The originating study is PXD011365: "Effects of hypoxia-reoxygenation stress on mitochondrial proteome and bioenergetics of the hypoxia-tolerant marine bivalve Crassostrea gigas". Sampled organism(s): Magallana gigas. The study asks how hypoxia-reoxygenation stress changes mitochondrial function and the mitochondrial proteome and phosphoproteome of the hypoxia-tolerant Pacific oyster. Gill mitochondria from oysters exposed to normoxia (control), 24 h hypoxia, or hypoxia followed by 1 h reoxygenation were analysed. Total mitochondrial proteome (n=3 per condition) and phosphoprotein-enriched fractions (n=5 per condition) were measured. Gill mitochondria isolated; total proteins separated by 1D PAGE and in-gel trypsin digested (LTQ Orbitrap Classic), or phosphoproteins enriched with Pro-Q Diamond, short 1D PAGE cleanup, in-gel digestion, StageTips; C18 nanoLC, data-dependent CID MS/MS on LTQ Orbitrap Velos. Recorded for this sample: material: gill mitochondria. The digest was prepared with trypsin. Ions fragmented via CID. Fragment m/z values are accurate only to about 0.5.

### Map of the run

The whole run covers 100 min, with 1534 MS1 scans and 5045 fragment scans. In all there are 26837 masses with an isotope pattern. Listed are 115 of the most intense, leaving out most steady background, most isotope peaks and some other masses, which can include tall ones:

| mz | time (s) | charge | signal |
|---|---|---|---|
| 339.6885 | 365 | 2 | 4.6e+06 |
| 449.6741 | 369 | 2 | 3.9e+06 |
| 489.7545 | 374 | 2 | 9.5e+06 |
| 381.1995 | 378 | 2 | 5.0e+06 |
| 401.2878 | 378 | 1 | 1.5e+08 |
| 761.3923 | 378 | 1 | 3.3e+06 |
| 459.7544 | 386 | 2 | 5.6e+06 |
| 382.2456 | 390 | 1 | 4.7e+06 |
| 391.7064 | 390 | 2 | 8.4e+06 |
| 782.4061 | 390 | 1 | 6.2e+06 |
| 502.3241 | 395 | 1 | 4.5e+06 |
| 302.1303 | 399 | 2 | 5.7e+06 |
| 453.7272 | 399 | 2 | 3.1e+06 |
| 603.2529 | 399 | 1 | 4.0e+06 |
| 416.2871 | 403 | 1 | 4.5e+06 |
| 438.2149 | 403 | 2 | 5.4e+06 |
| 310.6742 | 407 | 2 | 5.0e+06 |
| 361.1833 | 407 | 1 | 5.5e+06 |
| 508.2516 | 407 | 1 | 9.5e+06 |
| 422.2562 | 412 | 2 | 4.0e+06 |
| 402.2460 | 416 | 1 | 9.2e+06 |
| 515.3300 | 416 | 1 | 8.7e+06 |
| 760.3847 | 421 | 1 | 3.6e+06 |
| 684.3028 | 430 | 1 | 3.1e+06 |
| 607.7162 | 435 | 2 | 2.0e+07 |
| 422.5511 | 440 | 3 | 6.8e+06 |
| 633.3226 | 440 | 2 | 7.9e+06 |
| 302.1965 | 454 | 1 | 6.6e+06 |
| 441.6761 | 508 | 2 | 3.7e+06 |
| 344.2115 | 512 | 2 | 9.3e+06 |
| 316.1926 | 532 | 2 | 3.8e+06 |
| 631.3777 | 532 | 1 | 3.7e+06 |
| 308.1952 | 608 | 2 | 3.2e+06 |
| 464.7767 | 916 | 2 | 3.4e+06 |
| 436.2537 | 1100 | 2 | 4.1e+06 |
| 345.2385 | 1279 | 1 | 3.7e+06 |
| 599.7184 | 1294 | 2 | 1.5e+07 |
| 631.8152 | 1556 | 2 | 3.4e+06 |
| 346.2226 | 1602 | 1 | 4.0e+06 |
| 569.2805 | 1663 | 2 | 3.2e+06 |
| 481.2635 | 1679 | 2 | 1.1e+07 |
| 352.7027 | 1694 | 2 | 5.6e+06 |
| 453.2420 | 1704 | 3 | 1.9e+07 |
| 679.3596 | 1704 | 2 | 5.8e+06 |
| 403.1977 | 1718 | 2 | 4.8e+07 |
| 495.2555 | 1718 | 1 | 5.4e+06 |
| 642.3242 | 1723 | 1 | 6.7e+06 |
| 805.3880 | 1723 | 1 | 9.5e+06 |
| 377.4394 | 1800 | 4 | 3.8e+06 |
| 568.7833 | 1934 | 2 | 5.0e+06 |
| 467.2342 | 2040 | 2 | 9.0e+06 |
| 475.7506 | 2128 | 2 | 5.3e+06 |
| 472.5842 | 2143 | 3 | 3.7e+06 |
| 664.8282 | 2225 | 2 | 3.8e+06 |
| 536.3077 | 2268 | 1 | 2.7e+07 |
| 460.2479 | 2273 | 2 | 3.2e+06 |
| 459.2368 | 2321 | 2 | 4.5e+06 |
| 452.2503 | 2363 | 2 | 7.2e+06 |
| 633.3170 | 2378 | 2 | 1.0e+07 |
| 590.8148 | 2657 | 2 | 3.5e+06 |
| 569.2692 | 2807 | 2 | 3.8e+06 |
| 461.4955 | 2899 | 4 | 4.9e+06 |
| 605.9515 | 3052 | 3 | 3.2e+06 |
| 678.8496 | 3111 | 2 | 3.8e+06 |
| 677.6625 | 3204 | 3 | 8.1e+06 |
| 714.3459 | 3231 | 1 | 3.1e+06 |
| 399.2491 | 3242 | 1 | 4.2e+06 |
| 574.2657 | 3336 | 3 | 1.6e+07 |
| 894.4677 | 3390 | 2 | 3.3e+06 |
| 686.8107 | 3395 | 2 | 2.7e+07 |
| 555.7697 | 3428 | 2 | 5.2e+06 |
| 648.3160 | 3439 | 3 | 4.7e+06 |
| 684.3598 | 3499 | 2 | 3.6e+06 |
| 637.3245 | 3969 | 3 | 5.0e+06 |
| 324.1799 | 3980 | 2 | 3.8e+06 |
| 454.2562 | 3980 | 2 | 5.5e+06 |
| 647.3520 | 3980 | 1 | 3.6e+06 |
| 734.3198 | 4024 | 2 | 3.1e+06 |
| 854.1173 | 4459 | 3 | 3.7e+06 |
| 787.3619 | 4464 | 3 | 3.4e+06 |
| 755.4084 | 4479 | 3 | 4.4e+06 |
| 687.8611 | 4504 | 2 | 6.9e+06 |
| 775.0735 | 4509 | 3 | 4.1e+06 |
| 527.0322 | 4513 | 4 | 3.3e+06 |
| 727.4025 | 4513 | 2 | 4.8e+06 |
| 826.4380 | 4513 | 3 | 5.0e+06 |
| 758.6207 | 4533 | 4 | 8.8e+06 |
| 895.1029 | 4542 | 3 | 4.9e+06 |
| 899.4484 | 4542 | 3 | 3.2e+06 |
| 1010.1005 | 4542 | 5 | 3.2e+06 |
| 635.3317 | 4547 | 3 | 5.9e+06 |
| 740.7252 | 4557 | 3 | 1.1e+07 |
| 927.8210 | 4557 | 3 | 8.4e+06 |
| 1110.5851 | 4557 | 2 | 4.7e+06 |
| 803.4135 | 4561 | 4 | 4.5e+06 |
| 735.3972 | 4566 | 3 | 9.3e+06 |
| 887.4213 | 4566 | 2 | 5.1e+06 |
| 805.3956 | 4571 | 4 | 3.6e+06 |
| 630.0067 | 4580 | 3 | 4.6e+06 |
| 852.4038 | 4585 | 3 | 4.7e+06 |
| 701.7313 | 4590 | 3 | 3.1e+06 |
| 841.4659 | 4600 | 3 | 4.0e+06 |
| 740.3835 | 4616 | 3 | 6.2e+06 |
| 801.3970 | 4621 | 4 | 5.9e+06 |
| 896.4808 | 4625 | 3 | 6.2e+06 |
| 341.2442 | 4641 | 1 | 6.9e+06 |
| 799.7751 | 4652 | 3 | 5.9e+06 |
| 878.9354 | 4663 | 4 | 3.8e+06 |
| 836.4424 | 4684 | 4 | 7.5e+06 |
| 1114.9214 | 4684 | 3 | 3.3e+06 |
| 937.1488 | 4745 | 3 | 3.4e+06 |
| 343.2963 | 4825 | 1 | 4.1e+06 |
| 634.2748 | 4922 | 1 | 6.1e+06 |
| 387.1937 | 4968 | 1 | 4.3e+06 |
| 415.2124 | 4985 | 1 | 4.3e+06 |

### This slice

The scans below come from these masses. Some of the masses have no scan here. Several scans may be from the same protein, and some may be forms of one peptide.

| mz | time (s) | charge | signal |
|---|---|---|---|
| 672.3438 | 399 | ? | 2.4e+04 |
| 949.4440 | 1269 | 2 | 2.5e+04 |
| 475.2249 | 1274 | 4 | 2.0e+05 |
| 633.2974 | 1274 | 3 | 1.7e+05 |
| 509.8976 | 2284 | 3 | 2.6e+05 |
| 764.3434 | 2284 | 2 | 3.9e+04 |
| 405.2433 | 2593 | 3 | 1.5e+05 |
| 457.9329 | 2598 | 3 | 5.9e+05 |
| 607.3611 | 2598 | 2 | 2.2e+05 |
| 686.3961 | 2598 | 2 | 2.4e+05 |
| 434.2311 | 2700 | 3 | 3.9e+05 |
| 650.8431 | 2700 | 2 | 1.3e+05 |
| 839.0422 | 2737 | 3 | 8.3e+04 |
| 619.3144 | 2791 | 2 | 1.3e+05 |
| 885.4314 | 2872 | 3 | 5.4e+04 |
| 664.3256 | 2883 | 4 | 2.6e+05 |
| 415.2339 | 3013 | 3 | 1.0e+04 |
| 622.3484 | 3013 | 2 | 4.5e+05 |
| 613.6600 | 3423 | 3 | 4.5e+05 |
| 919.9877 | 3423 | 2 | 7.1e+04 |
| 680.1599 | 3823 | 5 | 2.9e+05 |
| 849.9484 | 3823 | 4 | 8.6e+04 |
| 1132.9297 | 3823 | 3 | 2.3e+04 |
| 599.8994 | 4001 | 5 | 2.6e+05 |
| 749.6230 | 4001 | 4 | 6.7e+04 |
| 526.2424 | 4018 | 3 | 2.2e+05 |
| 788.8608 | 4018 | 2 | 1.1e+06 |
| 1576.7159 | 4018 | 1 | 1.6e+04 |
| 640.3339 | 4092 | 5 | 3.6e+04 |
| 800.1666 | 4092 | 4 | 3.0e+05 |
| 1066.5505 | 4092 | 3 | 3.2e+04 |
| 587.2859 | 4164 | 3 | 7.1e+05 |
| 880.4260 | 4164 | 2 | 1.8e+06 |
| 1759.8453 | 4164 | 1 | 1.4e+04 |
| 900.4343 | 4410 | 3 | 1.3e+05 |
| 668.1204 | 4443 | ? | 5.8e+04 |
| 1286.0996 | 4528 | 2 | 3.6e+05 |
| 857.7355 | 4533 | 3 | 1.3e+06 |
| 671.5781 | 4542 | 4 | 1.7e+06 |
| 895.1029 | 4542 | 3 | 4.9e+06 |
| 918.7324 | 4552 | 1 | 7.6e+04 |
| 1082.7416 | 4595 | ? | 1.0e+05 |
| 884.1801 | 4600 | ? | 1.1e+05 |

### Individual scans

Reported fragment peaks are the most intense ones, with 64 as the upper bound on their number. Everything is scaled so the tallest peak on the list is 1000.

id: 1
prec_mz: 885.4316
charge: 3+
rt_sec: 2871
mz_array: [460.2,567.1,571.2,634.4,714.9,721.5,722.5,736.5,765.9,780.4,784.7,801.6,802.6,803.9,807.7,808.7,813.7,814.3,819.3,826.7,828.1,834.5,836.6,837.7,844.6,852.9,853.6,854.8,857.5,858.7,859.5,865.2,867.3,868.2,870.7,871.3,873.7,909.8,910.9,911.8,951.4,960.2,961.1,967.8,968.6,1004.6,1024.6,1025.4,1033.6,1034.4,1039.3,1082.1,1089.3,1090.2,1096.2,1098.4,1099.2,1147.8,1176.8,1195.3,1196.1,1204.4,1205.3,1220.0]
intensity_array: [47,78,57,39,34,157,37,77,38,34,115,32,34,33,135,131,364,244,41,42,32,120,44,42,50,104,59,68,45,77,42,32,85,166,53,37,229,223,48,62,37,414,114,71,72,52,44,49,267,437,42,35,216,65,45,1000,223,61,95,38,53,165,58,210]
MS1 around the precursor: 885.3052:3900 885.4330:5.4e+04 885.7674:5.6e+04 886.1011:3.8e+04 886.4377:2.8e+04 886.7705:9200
Assigned peaks:
mz,ion
634.4,y6
721.5,y7 +S
834.5,y8 +I
1004.6,y10 +GI
909.8,y18^2+
960.2,y19^2+ +T
1033.6,y20^2+ +F
1098.4,y21^2+ +E
1147.8,y22^2+ +V
784.7,y23^3+ +G
1220.0,y24^2+ +S
813.7,y24^3+
460.2,b5
967.8,b19^2+
1204.4,b24^2+
1089.3,y21-H2O^2+
722.5,y7 M+1
Sequences that fit:
1. TDSGVEFTTTGSHSDKGIISGSLETK | 99%
Protein: Voltage-dependent anion-selective channel protein 2 (CGI_10008722, K1QXY2, Magallana gigas)

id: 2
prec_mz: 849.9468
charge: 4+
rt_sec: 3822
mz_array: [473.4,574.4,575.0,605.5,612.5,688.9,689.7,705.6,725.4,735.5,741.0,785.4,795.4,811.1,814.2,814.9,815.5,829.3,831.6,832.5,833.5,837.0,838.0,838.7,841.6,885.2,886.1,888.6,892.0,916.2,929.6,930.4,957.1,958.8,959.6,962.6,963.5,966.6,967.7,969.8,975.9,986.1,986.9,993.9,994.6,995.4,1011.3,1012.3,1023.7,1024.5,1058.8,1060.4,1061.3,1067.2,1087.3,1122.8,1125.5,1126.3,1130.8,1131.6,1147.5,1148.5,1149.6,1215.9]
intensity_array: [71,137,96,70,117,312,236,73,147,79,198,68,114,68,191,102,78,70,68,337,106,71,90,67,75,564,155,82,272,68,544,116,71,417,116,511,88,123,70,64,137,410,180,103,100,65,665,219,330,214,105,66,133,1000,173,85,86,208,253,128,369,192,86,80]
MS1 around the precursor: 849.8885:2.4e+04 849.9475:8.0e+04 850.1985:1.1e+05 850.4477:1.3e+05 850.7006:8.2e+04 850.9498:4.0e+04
Assigned peaks:
mz,ion
735.5,y5
1147.5,y9
574.4,y9^2+
688.9,y11^2+ +TK
916.2,y15^2+
966.6,y16^2+ +T
1058.8,y18^2+ +AL
1087.3,y19^2+ +G
1130.8,y20^2+ +S
929.6,y25^3+
962.6,y26^3+ +V
986.1,y27^3+ +A
725.4,b7
1011.3,b20^2+
1125.5,b22^2+ +TK
1148.5,y9 M+1
Sequences that fit:
1. AKELAVLNQGLSGALTNKPDTKPTVDFDYYK | 99%
Protein: ATP synthase subunit d, mitochondrial (A0A8W8MI88, Magallana gigas)

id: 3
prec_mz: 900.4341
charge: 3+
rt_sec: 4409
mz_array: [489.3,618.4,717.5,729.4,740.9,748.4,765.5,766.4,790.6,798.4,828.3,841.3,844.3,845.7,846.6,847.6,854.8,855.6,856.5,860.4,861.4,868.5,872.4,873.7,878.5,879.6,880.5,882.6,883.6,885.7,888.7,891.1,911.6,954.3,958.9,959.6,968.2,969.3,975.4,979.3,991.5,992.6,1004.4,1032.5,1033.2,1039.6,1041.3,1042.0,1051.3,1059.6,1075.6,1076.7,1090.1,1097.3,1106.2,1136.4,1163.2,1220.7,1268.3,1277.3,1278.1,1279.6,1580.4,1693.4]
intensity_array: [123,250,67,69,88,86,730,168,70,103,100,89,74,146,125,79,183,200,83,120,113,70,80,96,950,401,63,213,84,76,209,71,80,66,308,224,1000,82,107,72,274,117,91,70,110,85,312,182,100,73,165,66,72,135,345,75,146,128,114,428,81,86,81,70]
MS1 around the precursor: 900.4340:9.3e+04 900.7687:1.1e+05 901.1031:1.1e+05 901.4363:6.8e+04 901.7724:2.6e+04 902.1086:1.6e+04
Assigned peaks:
mz,ion
489.3,y4
618.4,y5 +E
765.5,y6 +F
878.5,y7 +I
991.5,y8 +I
1075.6,b10
740.9,b13^2+ +EEM(+15.99)
798.4,b14^2+ +D
854.8,b15^2+ +L
911.6,b16^2+ +I
968.2,b17^2+ +I
1106.2,b19^2+ +FE
1163.2,b20^2+ +N
1277.3,b22^2+ +DL
958.9,b17-H2O^2+
1032.5,b18-H2O^2+
1097.3,b19-H2O^2+
1268.3,b22-H2O^2+
748.4,y12^2+ or y6-NH3
1041.3,b18^2+ or y17-H2O^2+
1220.7,b21^2+ or y21-H2O^2+
766.4,y6 M+1
879.6,y7 M+1
992.6,y8 M+1
1076.7,b10 M+1
Sequences that fit:
1. KISQSGEDMVEEM(+15.99)DLIIFENDLK | 98%
Protein: ATP synthase subunit d, mitochondrial (A0A8W8MI88, Magallana gigas)

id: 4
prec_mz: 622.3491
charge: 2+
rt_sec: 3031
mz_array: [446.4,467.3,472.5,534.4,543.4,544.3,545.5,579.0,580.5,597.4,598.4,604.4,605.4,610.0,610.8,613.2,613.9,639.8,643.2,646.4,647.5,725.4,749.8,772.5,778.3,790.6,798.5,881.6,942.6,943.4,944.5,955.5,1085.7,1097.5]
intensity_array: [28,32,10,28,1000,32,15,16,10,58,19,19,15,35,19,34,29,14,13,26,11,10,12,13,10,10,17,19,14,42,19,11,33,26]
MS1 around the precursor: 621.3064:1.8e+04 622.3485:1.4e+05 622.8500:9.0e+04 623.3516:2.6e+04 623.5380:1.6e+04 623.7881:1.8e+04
Assigned peaks:
mz,ion
446.4,y4
1085.7,y10
543.4,y10^2+
798.5,b8
534.4,y10-H2O^2+
Sequences that fit:
1. SAPSENLVSVLK | 98%
Protein: Dolichyl-diphosphooligosaccharide--protein glycosyltransferase subunit DAD1 (A0A8W8K2R5, Magallana gigas)

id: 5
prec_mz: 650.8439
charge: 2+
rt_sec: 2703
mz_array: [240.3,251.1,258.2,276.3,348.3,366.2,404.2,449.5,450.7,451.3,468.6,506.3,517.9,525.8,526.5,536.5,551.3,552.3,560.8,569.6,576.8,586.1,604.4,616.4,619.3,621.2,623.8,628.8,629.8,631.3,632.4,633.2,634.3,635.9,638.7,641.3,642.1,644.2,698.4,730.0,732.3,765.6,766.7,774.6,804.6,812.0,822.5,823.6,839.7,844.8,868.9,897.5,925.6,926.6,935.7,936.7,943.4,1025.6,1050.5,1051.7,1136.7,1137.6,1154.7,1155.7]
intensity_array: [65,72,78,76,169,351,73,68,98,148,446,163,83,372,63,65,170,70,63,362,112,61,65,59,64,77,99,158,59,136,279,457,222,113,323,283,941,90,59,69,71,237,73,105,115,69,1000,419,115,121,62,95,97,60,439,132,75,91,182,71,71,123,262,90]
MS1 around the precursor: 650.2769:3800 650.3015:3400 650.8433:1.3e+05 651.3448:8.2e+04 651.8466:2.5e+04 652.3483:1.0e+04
Assigned peaks:
mz,ion
276.3,y2 +EK
404.2,y3 +K
551.3,y4 +F
765.6,y6 +LT
822.5,y7 +G
935.7,y8 +L
468.6,y8^2+
1050.5,y9 +D
525.8,y9^2+
1137.6,y10 +S
569.6,y10^2+
251.1,b2 +YS
366.2,b3 +D
897.5,b8
1025.6,b9 +K
1154.7,b10 +E
258.2,y2-H2O
804.6,y7-H2O
348.3,b3-H2O
631.3,b6-H2O
732.3,b7-H2O
1136.7,b10-H2O
451.3,a4
642.1,prec-H2O^2+
552.3,y4 M+1
766.7,y6 M+1
823.6,y7 M+1
936.7,y8 M+1
1051.7,y9 M+1
1155.7,b10 M+1
Sequences that fit:
1. YSDLGLTFKEK | 99%
Protein: Voltage-dependent anion-selective channel protein 2 (CGI_10008722, K1QXY2, Magallana gigas)

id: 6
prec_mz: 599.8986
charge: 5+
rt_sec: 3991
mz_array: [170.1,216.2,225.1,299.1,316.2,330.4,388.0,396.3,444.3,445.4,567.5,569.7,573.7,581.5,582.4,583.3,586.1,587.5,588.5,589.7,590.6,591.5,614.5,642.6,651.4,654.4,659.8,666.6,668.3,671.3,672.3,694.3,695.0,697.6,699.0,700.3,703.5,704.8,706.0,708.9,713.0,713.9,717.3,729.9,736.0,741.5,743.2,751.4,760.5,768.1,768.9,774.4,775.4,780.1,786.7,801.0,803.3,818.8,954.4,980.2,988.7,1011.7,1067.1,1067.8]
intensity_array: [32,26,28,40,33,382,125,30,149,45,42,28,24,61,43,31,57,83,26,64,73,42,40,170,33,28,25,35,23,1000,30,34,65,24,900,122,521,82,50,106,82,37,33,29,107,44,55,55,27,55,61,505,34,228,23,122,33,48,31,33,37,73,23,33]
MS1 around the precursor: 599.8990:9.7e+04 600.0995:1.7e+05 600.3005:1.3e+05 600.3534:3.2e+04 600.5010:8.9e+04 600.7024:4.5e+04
Assigned peaks:
mz,ion
444.3,y4
330.4,y6^2+ +SK
774.4,y7 +D
388.0,y7^2+
700.3,y17^3+
316.2,b2 +WE
587.5,b9^2+
988.7,b15^2+
703.5,b16^3+ +M
780.1,b18^3+ +DD
775.4,y7 M+1
Sequences that fit:
1. WENLNLQFKREEQFLMDDSKPAEK | 99%
Protein: ATP synthase subunit d, mitochondrial (A0A8W8MI88, Magallana gigas)

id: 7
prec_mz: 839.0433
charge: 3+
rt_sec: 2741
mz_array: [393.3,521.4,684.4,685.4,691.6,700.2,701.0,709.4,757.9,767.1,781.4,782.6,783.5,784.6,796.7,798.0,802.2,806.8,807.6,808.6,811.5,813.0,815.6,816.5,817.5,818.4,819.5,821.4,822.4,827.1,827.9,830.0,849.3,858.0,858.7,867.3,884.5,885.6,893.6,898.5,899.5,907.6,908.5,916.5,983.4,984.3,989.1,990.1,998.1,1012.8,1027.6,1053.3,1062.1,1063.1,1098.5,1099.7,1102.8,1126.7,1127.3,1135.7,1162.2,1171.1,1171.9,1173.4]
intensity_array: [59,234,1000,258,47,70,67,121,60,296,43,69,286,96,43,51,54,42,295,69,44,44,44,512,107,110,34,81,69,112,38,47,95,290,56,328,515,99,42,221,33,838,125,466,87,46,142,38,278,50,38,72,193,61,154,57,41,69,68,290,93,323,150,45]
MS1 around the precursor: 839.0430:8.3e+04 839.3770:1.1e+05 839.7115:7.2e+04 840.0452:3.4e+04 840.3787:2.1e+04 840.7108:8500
Assigned peaks:
mz,ion
393.3,y3 +M(+15.99)AR
521.4,y4 +Q
684.4,y5 +Y
783.5,y6 +V
884.5,y7 +T
1098.5,y9 +DV
709.4,b14^2+
767.1,b15^2+ +D
816.5,b16^2+ +V
867.3,b17^2+ +T
998.1,b19^2+ +VY
1062.1,b20^2+ +Q
1135.7,b21^2+ +M(+15.99)
1171.1,b22^2+ +A
898.5,b9-H2O
807.6,b16-H2O^2+
858.0,b17-H2O^2+
907.6,b18-H2O^2+
989.1,b19-H2O^2+
1162.2,b22-H2O^2+
916.5,b18^2+ or b9
685.4,y5 M+1
784.6,y6 M+1
885.6,y7 M+1
899.5,b9-H2O M+1
Sequences that fit:
1. AVSDTHM(+15.99)GTADDSLDVTVYQM(+15.99)AR | 99%
Protein: Mammalian ependymin-related protein 1 (A0A8W8LRI1, Magallana gigas)

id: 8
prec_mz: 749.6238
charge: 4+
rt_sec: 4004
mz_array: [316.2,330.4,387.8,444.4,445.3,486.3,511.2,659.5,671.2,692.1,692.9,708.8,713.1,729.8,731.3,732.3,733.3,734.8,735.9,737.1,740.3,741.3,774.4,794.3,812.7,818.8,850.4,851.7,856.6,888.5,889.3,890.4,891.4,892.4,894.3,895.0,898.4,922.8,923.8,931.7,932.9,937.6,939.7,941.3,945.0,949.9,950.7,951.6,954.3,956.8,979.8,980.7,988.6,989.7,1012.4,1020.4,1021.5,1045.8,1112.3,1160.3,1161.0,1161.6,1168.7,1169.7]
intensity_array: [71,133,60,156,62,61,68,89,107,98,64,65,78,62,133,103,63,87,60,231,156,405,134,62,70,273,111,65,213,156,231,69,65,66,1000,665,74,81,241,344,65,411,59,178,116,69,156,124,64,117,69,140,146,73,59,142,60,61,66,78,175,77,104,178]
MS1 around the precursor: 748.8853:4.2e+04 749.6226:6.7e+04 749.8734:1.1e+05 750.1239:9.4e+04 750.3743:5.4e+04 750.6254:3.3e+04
The same neutral mass as scan 6, in a different charge state and at about the same time. Recurring here: that scan's b2, b15^2+, y4, y6^2+, y7 and y7^2+.
Assigned peaks:
mz,ion
444.4,y4
330.4,y6^2+ +SK
774.4,y7 +D
387.8,y7^2+
889.3,y8 +D
1020.4,y9 +M
894.3,y22^3+
937.6,y23^3+ +E
316.2,b2 +WE
898.4,b7
729.8,b11^2+
794.3,b12^2+ +E
988.6,b15^2+ +QFL
741.3,b17^3+ +MD
950.7,b23^3+
659.5,y6 or b15^3+
890.4,y8 M+1
1021.5,y9 M+1
Sequences that fit:
1. WENLNLQFKREEQFLMDDSKPAEK | 99%
Protein: ATP synthase subunit d, mitochondrial (A0A8W8MI88, Magallana gigas)

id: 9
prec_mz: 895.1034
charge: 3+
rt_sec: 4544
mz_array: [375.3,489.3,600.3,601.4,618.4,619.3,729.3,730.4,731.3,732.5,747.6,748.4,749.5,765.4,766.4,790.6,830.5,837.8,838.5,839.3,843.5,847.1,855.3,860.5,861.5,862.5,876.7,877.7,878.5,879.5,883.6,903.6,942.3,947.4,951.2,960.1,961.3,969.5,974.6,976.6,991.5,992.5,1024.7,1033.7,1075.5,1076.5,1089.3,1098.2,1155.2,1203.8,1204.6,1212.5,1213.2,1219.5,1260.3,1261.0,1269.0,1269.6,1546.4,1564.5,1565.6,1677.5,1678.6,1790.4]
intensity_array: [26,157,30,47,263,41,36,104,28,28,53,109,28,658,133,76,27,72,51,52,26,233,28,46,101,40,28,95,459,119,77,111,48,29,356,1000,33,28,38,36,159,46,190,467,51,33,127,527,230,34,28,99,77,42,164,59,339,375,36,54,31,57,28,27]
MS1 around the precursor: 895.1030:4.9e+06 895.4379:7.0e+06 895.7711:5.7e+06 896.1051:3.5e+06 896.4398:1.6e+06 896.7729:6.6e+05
Relative to scan 3, this peptide measures about 15.99 Da lighter. Shared peaks include scan 3's b10, y4, y5, y6, y7 and y8. Moved by the same mass, divided by the ion's charge: scan 3's b14^2+ to 790.6, b15^2+ to 847.1, b16^2+ to 903.6, b17^2+ to 960.1, b19^2+ to 1098.2.
Assigned peaks:
mz,ion
375.3,y3 +DLK
489.3,y4 +N
618.4,y5 +E
765.4,y6 +F
878.5,y7 +I
991.5,y8 +I
601.4,b6
730.4,b7 +E
976.6,b9 +DM
1075.5,b10 +V
790.6,b14^2+
847.1,b15^2+ +L
903.6,b16^2+ +I
960.1,b17^2+ +I
1033.7,b18^2+ +F
1098.2,b19^2+ +E
1155.2,b20^2+ +N
1269.0,b22^2+ +DL
600.3,y5-H2O
748.4,y6-NH3
860.5,y7-H2O
861.5,y7-NH3
974.6,y8-NH3
951.2,b17-H2O^2+
1024.7,b18-H2O^2+
1089.3,b19-H2O^2+
1260.3,b22-H2O^2+
1212.5,b21^2+ or y21-H2O^2+
619.3,y5 M+1
731.3,b7 M+1
749.5,y6-NH3 M+1
766.4,y6 M+1
862.5,y7-NH3 M+1
879.5,y7 M+1
992.5,y8 M+1
1076.5,b10 M+1
Sequences that fit:
1. KISQSGEDMVEEMDLIIFENDLK | 99%
Protein: ATP synthase subunit d, mitochondrial (A0A8W8MI88, Magallana gigas)

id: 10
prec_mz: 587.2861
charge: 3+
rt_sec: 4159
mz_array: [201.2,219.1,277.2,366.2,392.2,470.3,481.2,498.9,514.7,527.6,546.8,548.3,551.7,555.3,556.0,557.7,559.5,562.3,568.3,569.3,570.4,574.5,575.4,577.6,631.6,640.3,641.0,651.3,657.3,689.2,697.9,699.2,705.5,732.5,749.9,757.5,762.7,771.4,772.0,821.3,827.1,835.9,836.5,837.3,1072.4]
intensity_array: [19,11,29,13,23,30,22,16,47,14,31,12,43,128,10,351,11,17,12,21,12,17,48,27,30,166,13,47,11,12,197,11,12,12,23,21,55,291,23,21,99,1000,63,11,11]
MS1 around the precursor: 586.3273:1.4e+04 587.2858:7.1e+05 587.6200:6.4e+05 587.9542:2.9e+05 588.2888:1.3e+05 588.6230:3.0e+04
Assigned peaks:
mz,ion
481.2,y4
651.3,y6 +GL
821.3,y8 +GL
749.9,y15^2+
470.3,b9^2+
555.3,b11^2+ +GL
640.3,b13^2+ +GL
697.9,b14^2+ +D
771.4,b15^2+ +F
835.9,b16^2+ +E
827.1,b16-H2O^2+
Sequences that fit:
1. NFNAGGHQLGLGLDFEA | 99%
Protein: Voltage-dependent anion-selective channel protein 2 (CGI_10008722, K1QXY2, Magallana gigas)

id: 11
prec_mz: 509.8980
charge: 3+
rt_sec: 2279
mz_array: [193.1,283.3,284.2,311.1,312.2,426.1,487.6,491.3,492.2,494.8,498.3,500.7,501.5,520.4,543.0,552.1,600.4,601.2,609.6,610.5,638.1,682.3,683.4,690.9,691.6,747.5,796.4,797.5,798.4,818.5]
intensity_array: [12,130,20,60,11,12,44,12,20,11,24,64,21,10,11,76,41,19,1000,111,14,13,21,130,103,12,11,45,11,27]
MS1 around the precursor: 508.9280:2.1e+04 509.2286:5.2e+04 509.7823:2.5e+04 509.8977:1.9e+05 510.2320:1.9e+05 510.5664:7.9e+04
Assigned peaks:
mz,ion
487.6,y8^2+
552.1,y9^2+ +E
609.6,y10^2+ +D
690.9,y11^2+ +Y
311.1,b2 +FY
600.4,y10-H2O^2+
283.3,a2
Sequences that fit:
1. FYDEYMTSTSKR | 90%
Protein: Dolichyl-diphosphooligosaccharide--protein glycosyltransferase subunit DAD1 (A0A8W8K2R5, Magallana gigas)

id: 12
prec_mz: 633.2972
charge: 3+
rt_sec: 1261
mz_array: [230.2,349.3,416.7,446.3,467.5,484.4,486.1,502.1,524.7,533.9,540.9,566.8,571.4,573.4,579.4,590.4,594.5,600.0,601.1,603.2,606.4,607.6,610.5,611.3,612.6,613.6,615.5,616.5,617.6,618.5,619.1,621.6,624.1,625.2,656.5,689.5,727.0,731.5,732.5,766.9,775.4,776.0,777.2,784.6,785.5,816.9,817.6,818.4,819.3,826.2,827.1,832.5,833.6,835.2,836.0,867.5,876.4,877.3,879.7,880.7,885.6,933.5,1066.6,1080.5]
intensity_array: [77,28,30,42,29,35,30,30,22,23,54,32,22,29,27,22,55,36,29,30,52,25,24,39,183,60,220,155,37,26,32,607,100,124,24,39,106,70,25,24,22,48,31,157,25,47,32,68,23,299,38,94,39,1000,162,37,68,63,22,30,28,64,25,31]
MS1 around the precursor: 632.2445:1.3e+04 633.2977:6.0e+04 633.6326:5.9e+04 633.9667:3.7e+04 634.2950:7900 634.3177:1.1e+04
Assigned peaks:
mz,ion
349.3,y3 +SDK
731.5,y7
832.5,y8 +T
933.5,y9 +T
467.5,y9^2+
1080.5,y10 +F
727.0,y14^2+
784.6,y15^2+ +D
835.2,y16^2+ +T
230.2,b2 +TK
446.3,b4 +TD
590.4,b6 +SG
689.5,b7 +V
818.4,b8 +E
1066.6,b10 +FT
533.9,b10^2+
612.6,y6-H2O
826.2,y16-H2O^2+
613.6,y6-H2O M+1
732.5,y7 M+1
819.3,b8 M+1
833.6,y8 M+1
Sequences that fit:
1. TKTDSGVEFTTTGSHSDK | 99%
Protein: Voltage-dependent anion-selective channel protein 2 (CGI_10008722, K1QXY2, Magallana gigas)

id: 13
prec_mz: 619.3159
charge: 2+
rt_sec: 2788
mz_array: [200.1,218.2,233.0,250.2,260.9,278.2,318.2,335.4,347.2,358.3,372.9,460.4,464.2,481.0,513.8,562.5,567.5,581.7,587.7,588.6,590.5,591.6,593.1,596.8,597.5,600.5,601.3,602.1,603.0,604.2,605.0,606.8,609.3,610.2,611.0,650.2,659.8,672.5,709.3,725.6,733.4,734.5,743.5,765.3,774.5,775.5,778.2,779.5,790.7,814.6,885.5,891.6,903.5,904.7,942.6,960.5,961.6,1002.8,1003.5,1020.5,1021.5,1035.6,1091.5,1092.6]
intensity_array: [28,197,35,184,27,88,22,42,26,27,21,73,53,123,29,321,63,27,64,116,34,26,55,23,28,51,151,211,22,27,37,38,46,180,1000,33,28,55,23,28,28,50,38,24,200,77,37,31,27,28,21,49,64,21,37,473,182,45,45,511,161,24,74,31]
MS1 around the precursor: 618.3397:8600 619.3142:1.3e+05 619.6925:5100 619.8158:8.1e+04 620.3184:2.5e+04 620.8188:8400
Assigned peaks:
mz,ion
218.2,y2 +AK
347.2,y3 +E
460.4,y4 +L
588.6,y5 +K
774.5,y6 +W
903.5,y7 +E
960.5,y8 +G
481.0,y8^2+
562.5,y9^2+ +Y
278.2,b2 +NY
464.2,b4 +GE
650.2,b5 +W
891.6,b7 +KL
1020.5,b8 +E
1091.5,b9 +A
200.1,y2-H2O
885.5,y7-H2O
318.2,b3-NH3
1003.5,b8-NH3
250.2,a2
610.2,prec-H2O^2+
775.5,y6 M+1
904.7,y7 M+1
961.6,y8 M+1
1021.5,b8 M+1
1092.6,b9 M+1
Sequences that fit:
1. NYGEWKLEAK | 99%
Protein: Voltage-dependent anion-selective channel protein 2 (CGI_10008722, K1QXY2, Magallana gigas)

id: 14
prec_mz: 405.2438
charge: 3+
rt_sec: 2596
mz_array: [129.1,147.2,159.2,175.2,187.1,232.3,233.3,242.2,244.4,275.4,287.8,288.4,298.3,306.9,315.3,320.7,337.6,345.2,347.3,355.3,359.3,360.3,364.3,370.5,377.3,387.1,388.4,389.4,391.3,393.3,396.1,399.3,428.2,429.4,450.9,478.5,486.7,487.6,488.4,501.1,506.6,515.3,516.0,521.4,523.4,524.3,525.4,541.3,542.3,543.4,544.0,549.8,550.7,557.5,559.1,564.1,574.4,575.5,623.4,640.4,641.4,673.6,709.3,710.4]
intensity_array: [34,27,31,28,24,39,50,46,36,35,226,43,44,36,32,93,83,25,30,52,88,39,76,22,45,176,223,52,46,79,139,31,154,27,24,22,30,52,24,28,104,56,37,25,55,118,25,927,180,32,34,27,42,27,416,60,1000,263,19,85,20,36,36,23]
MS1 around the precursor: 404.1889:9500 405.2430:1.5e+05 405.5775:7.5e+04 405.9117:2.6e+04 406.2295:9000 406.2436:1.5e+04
Assigned peaks:
mz,ion
147.2,y1 +K
388.4,y3 +LK
574.4,y5 +SV
287.8,y5^2+
673.6,y6 +V
337.6,y6^2+
450.9,y8^2+ +NL
559.1,y10^2+ +SE
428.2,b4
541.3,b5 +L
640.4,b6 +V
320.7,b6^2+
506.6,y9-H2O^2+
524.3,b5-NH3
623.4,b6-NH3
389.4,y3 M+1
429.4,b4 M+1
542.3,b5 M+1
575.5,y5 M+1
641.4,b6 M+1
Sequences that fit:
1. PSENLVSVLKK | 99%
Protein: Dolichyl-diphosphooligosaccharide--protein glycosyltransferase subunit DAD1 (A0A8W8K2R5, Magallana gigas)

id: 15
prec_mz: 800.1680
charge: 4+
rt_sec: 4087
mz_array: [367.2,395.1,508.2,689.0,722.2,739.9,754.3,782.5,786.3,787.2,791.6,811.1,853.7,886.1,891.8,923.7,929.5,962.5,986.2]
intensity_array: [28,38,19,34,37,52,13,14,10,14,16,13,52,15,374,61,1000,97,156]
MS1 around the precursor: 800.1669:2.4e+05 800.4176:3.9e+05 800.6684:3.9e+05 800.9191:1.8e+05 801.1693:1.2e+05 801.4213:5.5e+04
Compared with scan 2, the neutral mass is about 199.12 Da lighter. Shared peaks include scan 2's y11^2+, y25^3+ and y27^3+.
Assigned peaks:
mz,ion
689.0,y11^2+
891.8,y24^3+
929.5,y25^3+ +L
986.2,y27^3+ +AV
395.1,b4-H2O
962.5,b19^2+ or y26^3+
Sequences that fit:
1. ELAVLNQGLSGALTNKPDTKPTVDFDYYK | 90%
Protein: ATP synthase subunit d, mitochondrial (A0A8W8MI88, Magallana gigas)

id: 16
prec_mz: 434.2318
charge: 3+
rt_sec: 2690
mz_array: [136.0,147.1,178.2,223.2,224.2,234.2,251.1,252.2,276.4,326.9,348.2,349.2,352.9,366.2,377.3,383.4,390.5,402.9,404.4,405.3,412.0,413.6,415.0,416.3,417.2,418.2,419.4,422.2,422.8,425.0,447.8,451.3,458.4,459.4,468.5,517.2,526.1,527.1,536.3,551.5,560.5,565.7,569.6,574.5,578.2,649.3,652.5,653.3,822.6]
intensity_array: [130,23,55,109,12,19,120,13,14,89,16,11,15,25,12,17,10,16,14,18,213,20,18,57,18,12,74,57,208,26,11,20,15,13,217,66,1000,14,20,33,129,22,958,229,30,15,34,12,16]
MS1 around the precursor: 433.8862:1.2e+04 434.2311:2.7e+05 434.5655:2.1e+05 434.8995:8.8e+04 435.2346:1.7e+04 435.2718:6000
Same neutral mass as scan 5, at another charge and at about the same time. Recurring here: scan 5's b2, b3, y4, y7, y8^2+, y9^2+ and y10^2+.
Assigned peaks:
mz,ion
147.1,y1 +K
551.5,y4 +FKE
652.5,y5 +T
326.9,y5^2+
822.6,y7 +GL
412.0,y7^2+
468.5,y8^2+ +L
526.1,y9^2+ +D
569.6,y10^2+ +S
251.1,b2 +YS
366.2,b3 +D
536.3,b5 +LG
560.5,y10-H2O^2+
223.2,a2
136.0,imm. Y
653.3,y5 M+1
Sequences that fit:
1. YSDLGLTFKEK | 99%
Protein: Voltage-dependent anion-selective channel protein 2 (CGI_10008722, K1QXY2, Magallana gigas)

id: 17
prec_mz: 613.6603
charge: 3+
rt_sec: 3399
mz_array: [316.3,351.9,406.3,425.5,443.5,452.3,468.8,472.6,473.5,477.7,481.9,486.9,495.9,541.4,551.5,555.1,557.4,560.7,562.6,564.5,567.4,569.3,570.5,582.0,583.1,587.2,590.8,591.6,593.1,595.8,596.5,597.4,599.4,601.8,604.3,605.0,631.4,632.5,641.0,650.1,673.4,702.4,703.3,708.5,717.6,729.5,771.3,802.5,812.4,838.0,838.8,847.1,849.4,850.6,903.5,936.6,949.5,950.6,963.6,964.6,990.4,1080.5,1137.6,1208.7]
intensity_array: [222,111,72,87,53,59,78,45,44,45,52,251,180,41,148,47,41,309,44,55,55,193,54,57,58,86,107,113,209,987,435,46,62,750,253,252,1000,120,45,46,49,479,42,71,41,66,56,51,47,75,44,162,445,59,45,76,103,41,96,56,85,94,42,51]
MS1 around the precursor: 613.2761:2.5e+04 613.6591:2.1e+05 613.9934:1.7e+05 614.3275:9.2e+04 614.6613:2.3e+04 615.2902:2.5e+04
Assigned peaks:
mz,ion
406.3,y4
631.4,y6 +PQ
316.3,y6^2+
702.4,y7 +A
351.9,y7^2+
849.4,y8 +F
425.5,y8^2+
936.6,y9 +S
468.8,y9^2+
650.1,y12^2+ +FNT
541.4,b5
802.5,b7 +FN
903.5,b8 +T
452.3,b8^2+
990.4,b9 +S
495.9,b9^2+
1137.6,b10 +F
569.3,b10^2+
1208.7,b11 +A
605.0,b11^2+
717.6,b13^2+ +PQ
847.1,b16^2+ +TGT
486.9,b9-H2O^2+
595.8,b11-H2O^2+
560.7,b10-H2O^2+ or b10-NH3^2+
632.5,y6 M+1
703.3,y7 M+1
850.6,y8 M+1
Sequences that fit:
1. GLKLEFNTSFAPQTGTK | 99%
Protein: Voltage-dependent anion-selective channel protein 2 (CGI_10008722, K1QXY2, Magallana gigas)

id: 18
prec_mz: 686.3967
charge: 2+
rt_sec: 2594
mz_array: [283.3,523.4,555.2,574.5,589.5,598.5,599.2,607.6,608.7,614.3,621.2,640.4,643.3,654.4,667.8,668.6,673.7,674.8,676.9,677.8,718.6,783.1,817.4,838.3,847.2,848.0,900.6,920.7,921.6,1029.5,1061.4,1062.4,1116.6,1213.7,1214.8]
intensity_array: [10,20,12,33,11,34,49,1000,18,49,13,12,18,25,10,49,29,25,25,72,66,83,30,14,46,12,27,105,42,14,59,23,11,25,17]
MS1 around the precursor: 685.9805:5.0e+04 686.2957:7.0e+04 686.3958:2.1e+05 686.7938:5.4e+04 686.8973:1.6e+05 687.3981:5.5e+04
Against scan 4, this peptide measures about 128.10 Da heavier. Moved by the same mass, divided by the ion's charge: that scan's y4 to 574.5 (y5 here), y10 to 1213.7 (y11 here), y10^2+ to 607.6 (y11^2+ here).
Assigned peaks:
mz,ion
574.5,y5
673.7,y6 +V
900.6,y8 +NL
1213.7,y11 +PSE
607.6,y11^2+
598.5,y11-H2O^2+
1214.8,y11 M+1
Sequences that fit:
1. SAPSENLVSVLKK | 99%
Protein: Dolichyl-diphosphooligosaccharide--protein glycosyltransferase subunit DAD1 (A0A8W8K2R5, Magallana gigas)

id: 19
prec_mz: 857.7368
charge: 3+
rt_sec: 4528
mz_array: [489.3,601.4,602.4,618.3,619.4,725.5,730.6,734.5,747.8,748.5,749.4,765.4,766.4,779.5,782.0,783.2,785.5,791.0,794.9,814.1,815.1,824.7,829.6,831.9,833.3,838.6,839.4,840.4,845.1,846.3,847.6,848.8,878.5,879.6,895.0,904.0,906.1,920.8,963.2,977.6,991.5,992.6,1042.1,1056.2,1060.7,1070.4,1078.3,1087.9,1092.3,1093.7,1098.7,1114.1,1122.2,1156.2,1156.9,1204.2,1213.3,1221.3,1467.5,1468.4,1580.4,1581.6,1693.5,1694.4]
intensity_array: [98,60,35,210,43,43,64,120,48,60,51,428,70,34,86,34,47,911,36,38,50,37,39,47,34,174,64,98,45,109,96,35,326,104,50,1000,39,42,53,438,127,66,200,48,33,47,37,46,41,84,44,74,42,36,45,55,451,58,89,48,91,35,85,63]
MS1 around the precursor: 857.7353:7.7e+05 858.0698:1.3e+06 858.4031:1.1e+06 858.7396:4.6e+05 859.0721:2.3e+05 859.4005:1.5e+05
Relative to scan 3, this peptide measures about 128.09 Da lighter. Shared peaks include that scan's y4, y5, y6, y7 and y8. Moved by the same mass, divided by the ion's charge: scan 3's b14^2+ to 734.5 (b13^2+ here), b15^2+ to 791.0 (b14^2+ here), b16^2+ to 847.6 (b15^2+ here), b17^2+ to 904.0 (b16^2+ here), b19^2+ to 1042.1 (b18^2+ here).
Assigned peaks:
mz,ion
489.3,y4
618.3,y5 +E
765.4,y6 +F
878.5,y7 +I
991.5,y8 +I
1122.2,y19^2+
1092.3,b10
1467.5,b13 +EMD
734.5,b13^2+
1580.4,b14 +L
791.0,b14^2+
1693.5,b15 +I
847.6,b15^2+
904.0,b16^2+ +I
977.6,b17^2+ +F
1042.1,b18^2+ +E
1213.3,b21^2+ +NDL
846.3,b8-H2O
782.0,b14-H2O^2+
838.6,b15-H2O^2+
895.0,b16-H2O^2+
619.4,y5 M+1
766.4,y6 M+1
879.6,y7 M+1
992.6,y8 M+1
1468.4,b13 M+1
1581.6,b14 M+1
1694.4,b15 M+1
Sequences that fit:
1. ISQSGEDM(+15.99)VEEMDLIIFENDLK | 98%
Protein: ATP synthase subunit d, mitochondrial (A0A8W8MI88, Magallana gigas)

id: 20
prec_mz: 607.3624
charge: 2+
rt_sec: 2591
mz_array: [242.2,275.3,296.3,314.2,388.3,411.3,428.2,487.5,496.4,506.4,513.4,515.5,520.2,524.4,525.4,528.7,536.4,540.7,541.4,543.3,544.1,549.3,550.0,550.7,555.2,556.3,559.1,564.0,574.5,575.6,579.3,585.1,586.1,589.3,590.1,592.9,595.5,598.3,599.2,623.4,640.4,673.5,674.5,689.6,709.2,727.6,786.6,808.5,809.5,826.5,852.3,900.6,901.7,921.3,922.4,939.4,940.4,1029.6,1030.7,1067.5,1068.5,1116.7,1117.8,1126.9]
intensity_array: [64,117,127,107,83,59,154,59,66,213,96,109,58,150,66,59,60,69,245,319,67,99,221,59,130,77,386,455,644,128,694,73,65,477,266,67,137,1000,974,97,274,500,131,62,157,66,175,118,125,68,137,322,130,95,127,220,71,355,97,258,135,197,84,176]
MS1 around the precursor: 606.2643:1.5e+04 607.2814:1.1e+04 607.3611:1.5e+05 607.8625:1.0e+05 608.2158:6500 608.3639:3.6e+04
Same neutral mass as scan 14, at another charge and at about the same time. Recurring here: scan 14's b4, b5, b6, y3, y5, y6 and y10^2+.
Assigned peaks:
mz,ion
275.3,y2 +KK
388.3,y3 +L
487.5,y4 +V
574.5,y5 +S
673.5,y6 +V
786.6,y7 +L
900.6,y8 +N
1029.6,y9 +E
515.5,y9^2+
1116.7,y10 +S
559.1,y10^2+
314.2,b3 +PSE
428.2,b4 +N
541.4,b5 +L
640.4,b6 +V
727.6,b7 +S
826.5,b8 +V
939.4,b9 +L
1067.5,b10 +K
550.0,y10-H2O^2+
296.3,b3-H2O
411.3,b4-NH3
623.4,b6-NH3
808.5,b8-H2O
809.5,b8-NH3
598.3,prec-H2O^2+
575.6,y5 M+1
674.5,y6 M+1
901.7,y8 M+1
940.4,b9 M+1
1030.7,y9 M+1
1068.5,b10 M+1
1117.8,y10 M+1
Sequences that fit:
1. PSENLVSVLKK | 99%
Protein: Dolichyl-diphosphooligosaccharide--protein glycosyltransferase subunit DAD1 (A0A8W8K2R5, Magallana gigas)

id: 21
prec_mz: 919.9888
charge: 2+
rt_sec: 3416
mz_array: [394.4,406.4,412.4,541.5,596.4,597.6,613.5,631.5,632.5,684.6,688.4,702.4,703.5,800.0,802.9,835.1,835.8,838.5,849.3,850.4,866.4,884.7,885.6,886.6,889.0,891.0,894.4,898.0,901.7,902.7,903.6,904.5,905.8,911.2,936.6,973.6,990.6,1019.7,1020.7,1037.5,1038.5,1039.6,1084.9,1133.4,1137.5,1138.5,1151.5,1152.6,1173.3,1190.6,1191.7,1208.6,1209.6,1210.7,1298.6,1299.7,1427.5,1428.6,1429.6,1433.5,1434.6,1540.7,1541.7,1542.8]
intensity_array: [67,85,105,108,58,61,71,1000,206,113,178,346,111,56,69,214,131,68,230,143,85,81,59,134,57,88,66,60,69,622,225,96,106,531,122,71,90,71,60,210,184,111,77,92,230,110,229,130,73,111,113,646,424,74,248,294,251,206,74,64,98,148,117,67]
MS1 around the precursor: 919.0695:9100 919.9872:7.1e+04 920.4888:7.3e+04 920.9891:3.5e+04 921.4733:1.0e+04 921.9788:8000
The same neutral mass as scan 17, in a different charge state and at about the same time. Recurring here: that scan's b9, b10, b11, y4, y6, y7, y8 and y9.
Assigned peaks:
mz,ion
406.4,y4
631.5,y6 +PQ
702.4,y7 +A
849.3,y8 +F
936.6,y9 +S
1037.5,y10 +T
1151.5,y11 +N
1298.6,y12 +F
1427.5,y13 +E
1540.7,y14 +L
835.1,y15^2+ +K
412.4,b4
541.5,b5 +E
688.4,b6 +F
990.6,b9 +NTS
1137.5,b10 +F
1208.6,b11 +A
1433.5,b13 +PQ
613.5,y6-H2O
394.4,b4-H2O
973.6,b9-NH3
1190.6,b11-H2O
1191.7,b11-NH3
911.2,prec-H2O^2+
632.5,y6 M+1
703.5,y7 M+1
850.4,y8 M+1
1138.5,b10 M+1
1152.6,y11 M+1
1209.6,b11 M+1
1428.6,y13 M+1
1541.7,y14 M+1
Sequences that fit:
1. GLKLEFNTSFAPQTGTK | 99%
Protein: Voltage-dependent anion-selective channel protein 2 (CGI_10008722, K1QXY2, Magallana gigas)

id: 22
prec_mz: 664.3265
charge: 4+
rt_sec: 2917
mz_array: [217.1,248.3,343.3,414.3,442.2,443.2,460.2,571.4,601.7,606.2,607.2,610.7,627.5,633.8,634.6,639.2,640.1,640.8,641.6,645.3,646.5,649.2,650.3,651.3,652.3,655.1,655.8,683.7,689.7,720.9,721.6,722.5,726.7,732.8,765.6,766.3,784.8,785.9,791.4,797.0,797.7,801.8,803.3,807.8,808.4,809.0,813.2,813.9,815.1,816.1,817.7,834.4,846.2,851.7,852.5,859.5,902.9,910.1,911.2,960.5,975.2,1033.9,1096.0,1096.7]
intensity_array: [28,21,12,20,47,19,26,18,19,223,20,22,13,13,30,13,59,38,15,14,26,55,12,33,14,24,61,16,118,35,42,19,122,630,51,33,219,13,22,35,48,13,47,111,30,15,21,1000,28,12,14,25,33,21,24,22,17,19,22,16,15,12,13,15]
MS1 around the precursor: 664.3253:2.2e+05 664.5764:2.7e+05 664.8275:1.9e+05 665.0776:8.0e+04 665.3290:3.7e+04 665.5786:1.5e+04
Same neutral mass as scan 1, at another charge. Shared peaks include that scan's b5, y7, y8, y23^3+ and y24^3+.
Assigned peaks:
mz,ion
248.3,y2 +TK
721.6,y7
834.4,y8 +I
808.4,y16^2+
689.7,y20^3+
732.8,y21^3+ +E
784.8,y23^3+ +GV
813.9,y24^3+ +S
217.1,b2 +TD
460.2,b5 +SGV
911.2,b18^2+
442.2,b5-H2O
443.2,b5-H2O M+1
722.5,y7 M+1
Sequences that fit:
1. TDSGVEFTTTGSHSDKGIISGSLETK | 99%
Protein: Voltage-dependent anion-selective channel protein 2 (CGI_10008722, K1QXY2, Magallana gigas)

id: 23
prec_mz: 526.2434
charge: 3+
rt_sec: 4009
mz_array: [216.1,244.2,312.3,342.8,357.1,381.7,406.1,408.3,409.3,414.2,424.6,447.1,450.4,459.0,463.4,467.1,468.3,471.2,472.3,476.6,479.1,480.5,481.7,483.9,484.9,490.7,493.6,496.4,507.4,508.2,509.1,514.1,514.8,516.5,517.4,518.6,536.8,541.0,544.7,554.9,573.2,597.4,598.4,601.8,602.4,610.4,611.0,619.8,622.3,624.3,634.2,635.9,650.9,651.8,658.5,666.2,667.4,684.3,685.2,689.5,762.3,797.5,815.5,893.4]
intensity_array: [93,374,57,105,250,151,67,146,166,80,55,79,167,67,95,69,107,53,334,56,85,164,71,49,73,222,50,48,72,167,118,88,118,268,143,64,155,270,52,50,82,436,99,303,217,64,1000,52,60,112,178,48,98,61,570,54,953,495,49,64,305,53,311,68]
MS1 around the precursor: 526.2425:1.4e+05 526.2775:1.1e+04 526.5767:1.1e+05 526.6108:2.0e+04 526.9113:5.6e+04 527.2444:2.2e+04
Assigned peaks:
mz,ion
450.4,y4
597.4,y5 +F
684.3,y6 +S
342.8,y6^2+
815.5,y7 +M
408.3,y7^2+
472.3,y8^2+ +Q
611.0,y11^2+ +GGY
667.4,y12^2+ +L
244.2,b2 +GW
357.1,b3 +L
414.2,b4 +G
471.2,b5 +G
634.2,b6 +Y
762.3,b7 +Q
381.7,b7^2+
893.4,b8 +M
490.7,b9^2+ +S
463.4,y8-H2O^2+
216.1,a2 or y2-H2O
598.4,y5 M+1
685.2,y6 M+1
Sequences that fit:
1. GWLGGYQMSFDTSK | 99%
Protein: Voltage-dependent anion-selective channel protein 2 (CGI_10008722, K1QXY2, Magallana gigas)

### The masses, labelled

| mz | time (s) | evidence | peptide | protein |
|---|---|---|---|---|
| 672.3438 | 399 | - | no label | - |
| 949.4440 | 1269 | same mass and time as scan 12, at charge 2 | TKTDSGVEFTTTGSHSDK | Voltage-dependent anion-selective channel protein 2 (K1QXY2) |
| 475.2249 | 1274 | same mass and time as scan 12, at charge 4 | TKTDSGVEFTTTGSHSDK | Voltage-dependent anion-selective channel protein 2 (K1QXY2) |
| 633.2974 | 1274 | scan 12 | TKTDSGVEFTTTGSHSDK | Voltage-dependent anion-selective channel protein 2 (K1QXY2) |
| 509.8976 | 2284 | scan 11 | FYDEYMTSTSKR | Dolichyl-diphosphooligosaccharide--protein glycosyltransferase subunit DAD1 (A0A8W8K2R5) |
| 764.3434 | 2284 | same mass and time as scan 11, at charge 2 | FYDEYMTSTSKR | Dolichyl-diphosphooligosaccharide--protein glycosyltransferase subunit DAD1 (A0A8W8K2R5) |
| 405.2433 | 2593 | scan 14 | PSENLVSVLKK | Dolichyl-diphosphooligosaccharide--protein glycosyltransferase subunit DAD1 (A0A8W8K2R5) |
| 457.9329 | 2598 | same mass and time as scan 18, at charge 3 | SAPSENLVSVLKK | Dolichyl-diphosphooligosaccharide--protein glycosyltransferase subunit DAD1 (A0A8W8K2R5) |
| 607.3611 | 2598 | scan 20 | PSENLVSVLKK | Dolichyl-diphosphooligosaccharide--protein glycosyltransferase subunit DAD1 (A0A8W8K2R5) |
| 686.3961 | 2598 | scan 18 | SAPSENLVSVLKK | Dolichyl-diphosphooligosaccharide--protein glycosyltransferase subunit DAD1 (A0A8W8K2R5) |
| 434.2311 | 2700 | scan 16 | YSDLGLTFKEK | Voltage-dependent anion-selective channel protein 2 (K1QXY2) |
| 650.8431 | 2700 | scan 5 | YSDLGLTFKEK | Voltage-dependent anion-selective channel protein 2 (K1QXY2) |
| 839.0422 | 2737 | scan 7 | AVSDTHM(+15.99)GTADDSLDVTVYQM(+15.99)AR | Mammalian ependymin-related protein 1 (A0A8W8LRI1) |
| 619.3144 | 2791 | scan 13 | NYGEWKLEAK | Voltage-dependent anion-selective channel protein 2 (K1QXY2) |
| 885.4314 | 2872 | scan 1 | TDSGVEFTTTGSHSDKGIISGSLETK | Voltage-dependent anion-selective channel protein 2 (K1QXY2) |
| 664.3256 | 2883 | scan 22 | TDSGVEFTTTGSHSDKGIISGSLETK | Voltage-dependent anion-selective channel protein 2 (K1QXY2) |
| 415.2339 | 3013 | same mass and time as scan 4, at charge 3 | SAPSENLVSVLK | Dolichyl-diphosphooligosaccharide--protein glycosyltransferase subunit DAD1 (A0A8W8K2R5) |
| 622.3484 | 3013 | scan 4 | SAPSENLVSVLK | Dolichyl-diphosphooligosaccharide--protein glycosyltransferase subunit DAD1 (A0A8W8K2R5) |
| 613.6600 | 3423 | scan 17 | GLKLEFNTSFAPQTGTK | Voltage-dependent anion-selective channel protein 2 (K1QXY2) |
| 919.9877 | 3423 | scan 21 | GLKLEFNTSFAPQTGTK | Voltage-dependent anion-selective channel protein 2 (K1QXY2) |
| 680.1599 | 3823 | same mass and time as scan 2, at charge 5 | AKELAVLNQGLSGALTNKPDTKPTVDFDYYK | ATP synthase subunit d, mitochondrial (A0A8W8MI88) |
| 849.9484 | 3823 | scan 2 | AKELAVLNQGLSGALTNKPDTKPTVDFDYYK | ATP synthase subunit d, mitochondrial (A0A8W8MI88) |
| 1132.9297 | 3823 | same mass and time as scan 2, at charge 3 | AKELAVLNQGLSGALTNKPDTKPTVDFDYYK | ATP synthase subunit d, mitochondrial (A0A8W8MI88) |
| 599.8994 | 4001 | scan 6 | WENLNLQFKREEQFLMDDSKPAEK | ATP synthase subunit d, mitochondrial (A0A8W8MI88) |
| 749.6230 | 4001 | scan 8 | WENLNLQFKREEQFLMDDSKPAEK | ATP synthase subunit d, mitochondrial (A0A8W8MI88) |
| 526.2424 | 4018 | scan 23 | GWLGGYQMSFDTSK | Voltage-dependent anion-selective channel protein 2 (K1QXY2) |
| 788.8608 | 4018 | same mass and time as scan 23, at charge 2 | GWLGGYQMSFDTSK | Voltage-dependent anion-selective channel protein 2 (K1QXY2) |
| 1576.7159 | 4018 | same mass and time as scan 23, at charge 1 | GWLGGYQMSFDTSK | Voltage-dependent anion-selective channel protein 2 (K1QXY2) |
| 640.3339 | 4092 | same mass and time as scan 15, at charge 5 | ELAVLNQGLSGALTNKPDTKPTVDFDYYK | ATP synthase subunit d, mitochondrial (A0A8W8MI88) |
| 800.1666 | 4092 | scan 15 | ELAVLNQGLSGALTNKPDTKPTVDFDYYK | ATP synthase subunit d, mitochondrial (A0A8W8MI88) |
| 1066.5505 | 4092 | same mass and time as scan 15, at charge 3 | ELAVLNQGLSGALTNKPDTKPTVDFDYYK | ATP synthase subunit d, mitochondrial (A0A8W8MI88) |
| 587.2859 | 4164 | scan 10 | NFNAGGHQLGLGLDFEA | Voltage-dependent anion-selective channel protein 2 (K1QXY2) |
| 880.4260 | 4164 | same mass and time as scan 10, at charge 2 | NFNAGGHQLGLGLDFEA | Voltage-dependent anion-selective channel protein 2 (K1QXY2) |
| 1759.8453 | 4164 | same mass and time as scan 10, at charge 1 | NFNAGGHQLGLGLDFEA | Voltage-dependent anion-selective channel protein 2 (K1QXY2) |
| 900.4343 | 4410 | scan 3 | KISQSGEDMVEEM(+15.99)DLIIFENDLK | ATP synthase subunit d, mitochondrial (A0A8W8MI88) |
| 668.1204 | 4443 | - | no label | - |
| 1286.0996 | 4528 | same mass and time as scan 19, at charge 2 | ISQSGEDM(+15.99)VEEMDLIIFENDLK | ATP synthase subunit d, mitochondrial (A0A8W8MI88) |
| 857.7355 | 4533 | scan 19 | ISQSGEDM(+15.99)VEEMDLIIFENDLK | ATP synthase subunit d, mitochondrial (A0A8W8MI88) |
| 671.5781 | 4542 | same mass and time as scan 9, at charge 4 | KISQSGEDMVEEMDLIIFENDLK | ATP synthase subunit d, mitochondrial (A0A8W8MI88) |
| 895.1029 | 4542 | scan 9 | KISQSGEDMVEEMDLIIFENDLK | ATP synthase subunit d, mitochondrial (A0A8W8MI88) |
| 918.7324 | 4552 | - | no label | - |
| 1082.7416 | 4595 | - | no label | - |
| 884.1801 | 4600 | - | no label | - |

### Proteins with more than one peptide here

- Scans 1, 5, 10, 12, 13, 16, 17, 21, 22 and 23: 7 peptides of Voltage-dependent anion-selective channel protein 2 (CGI_10008722, K1QXY2, Magallana gigas). These scans cover residues 58-95, 98-108, 128-144, 182-195 and 300-316 of its 316 residues.
- Scans 2, 3, 6, 8, 9, 15 and 19: 5 peptides of ATP synthase subunit d, mitochondrial (A0A8W8MI88, Magallana gigas). These scans cover residues 34-64, 120-142 and 222-245 of its 245 residues.
- Scans 4, 11, 14, 18 and 20: 4 peptides of Dolichyl-diphosphooligosaccharide--protein glycosyltransferase subunit DAD1 (A0A8W8K2R5, Magallana gigas). These scans cover residues 13-37 of its 127 residues.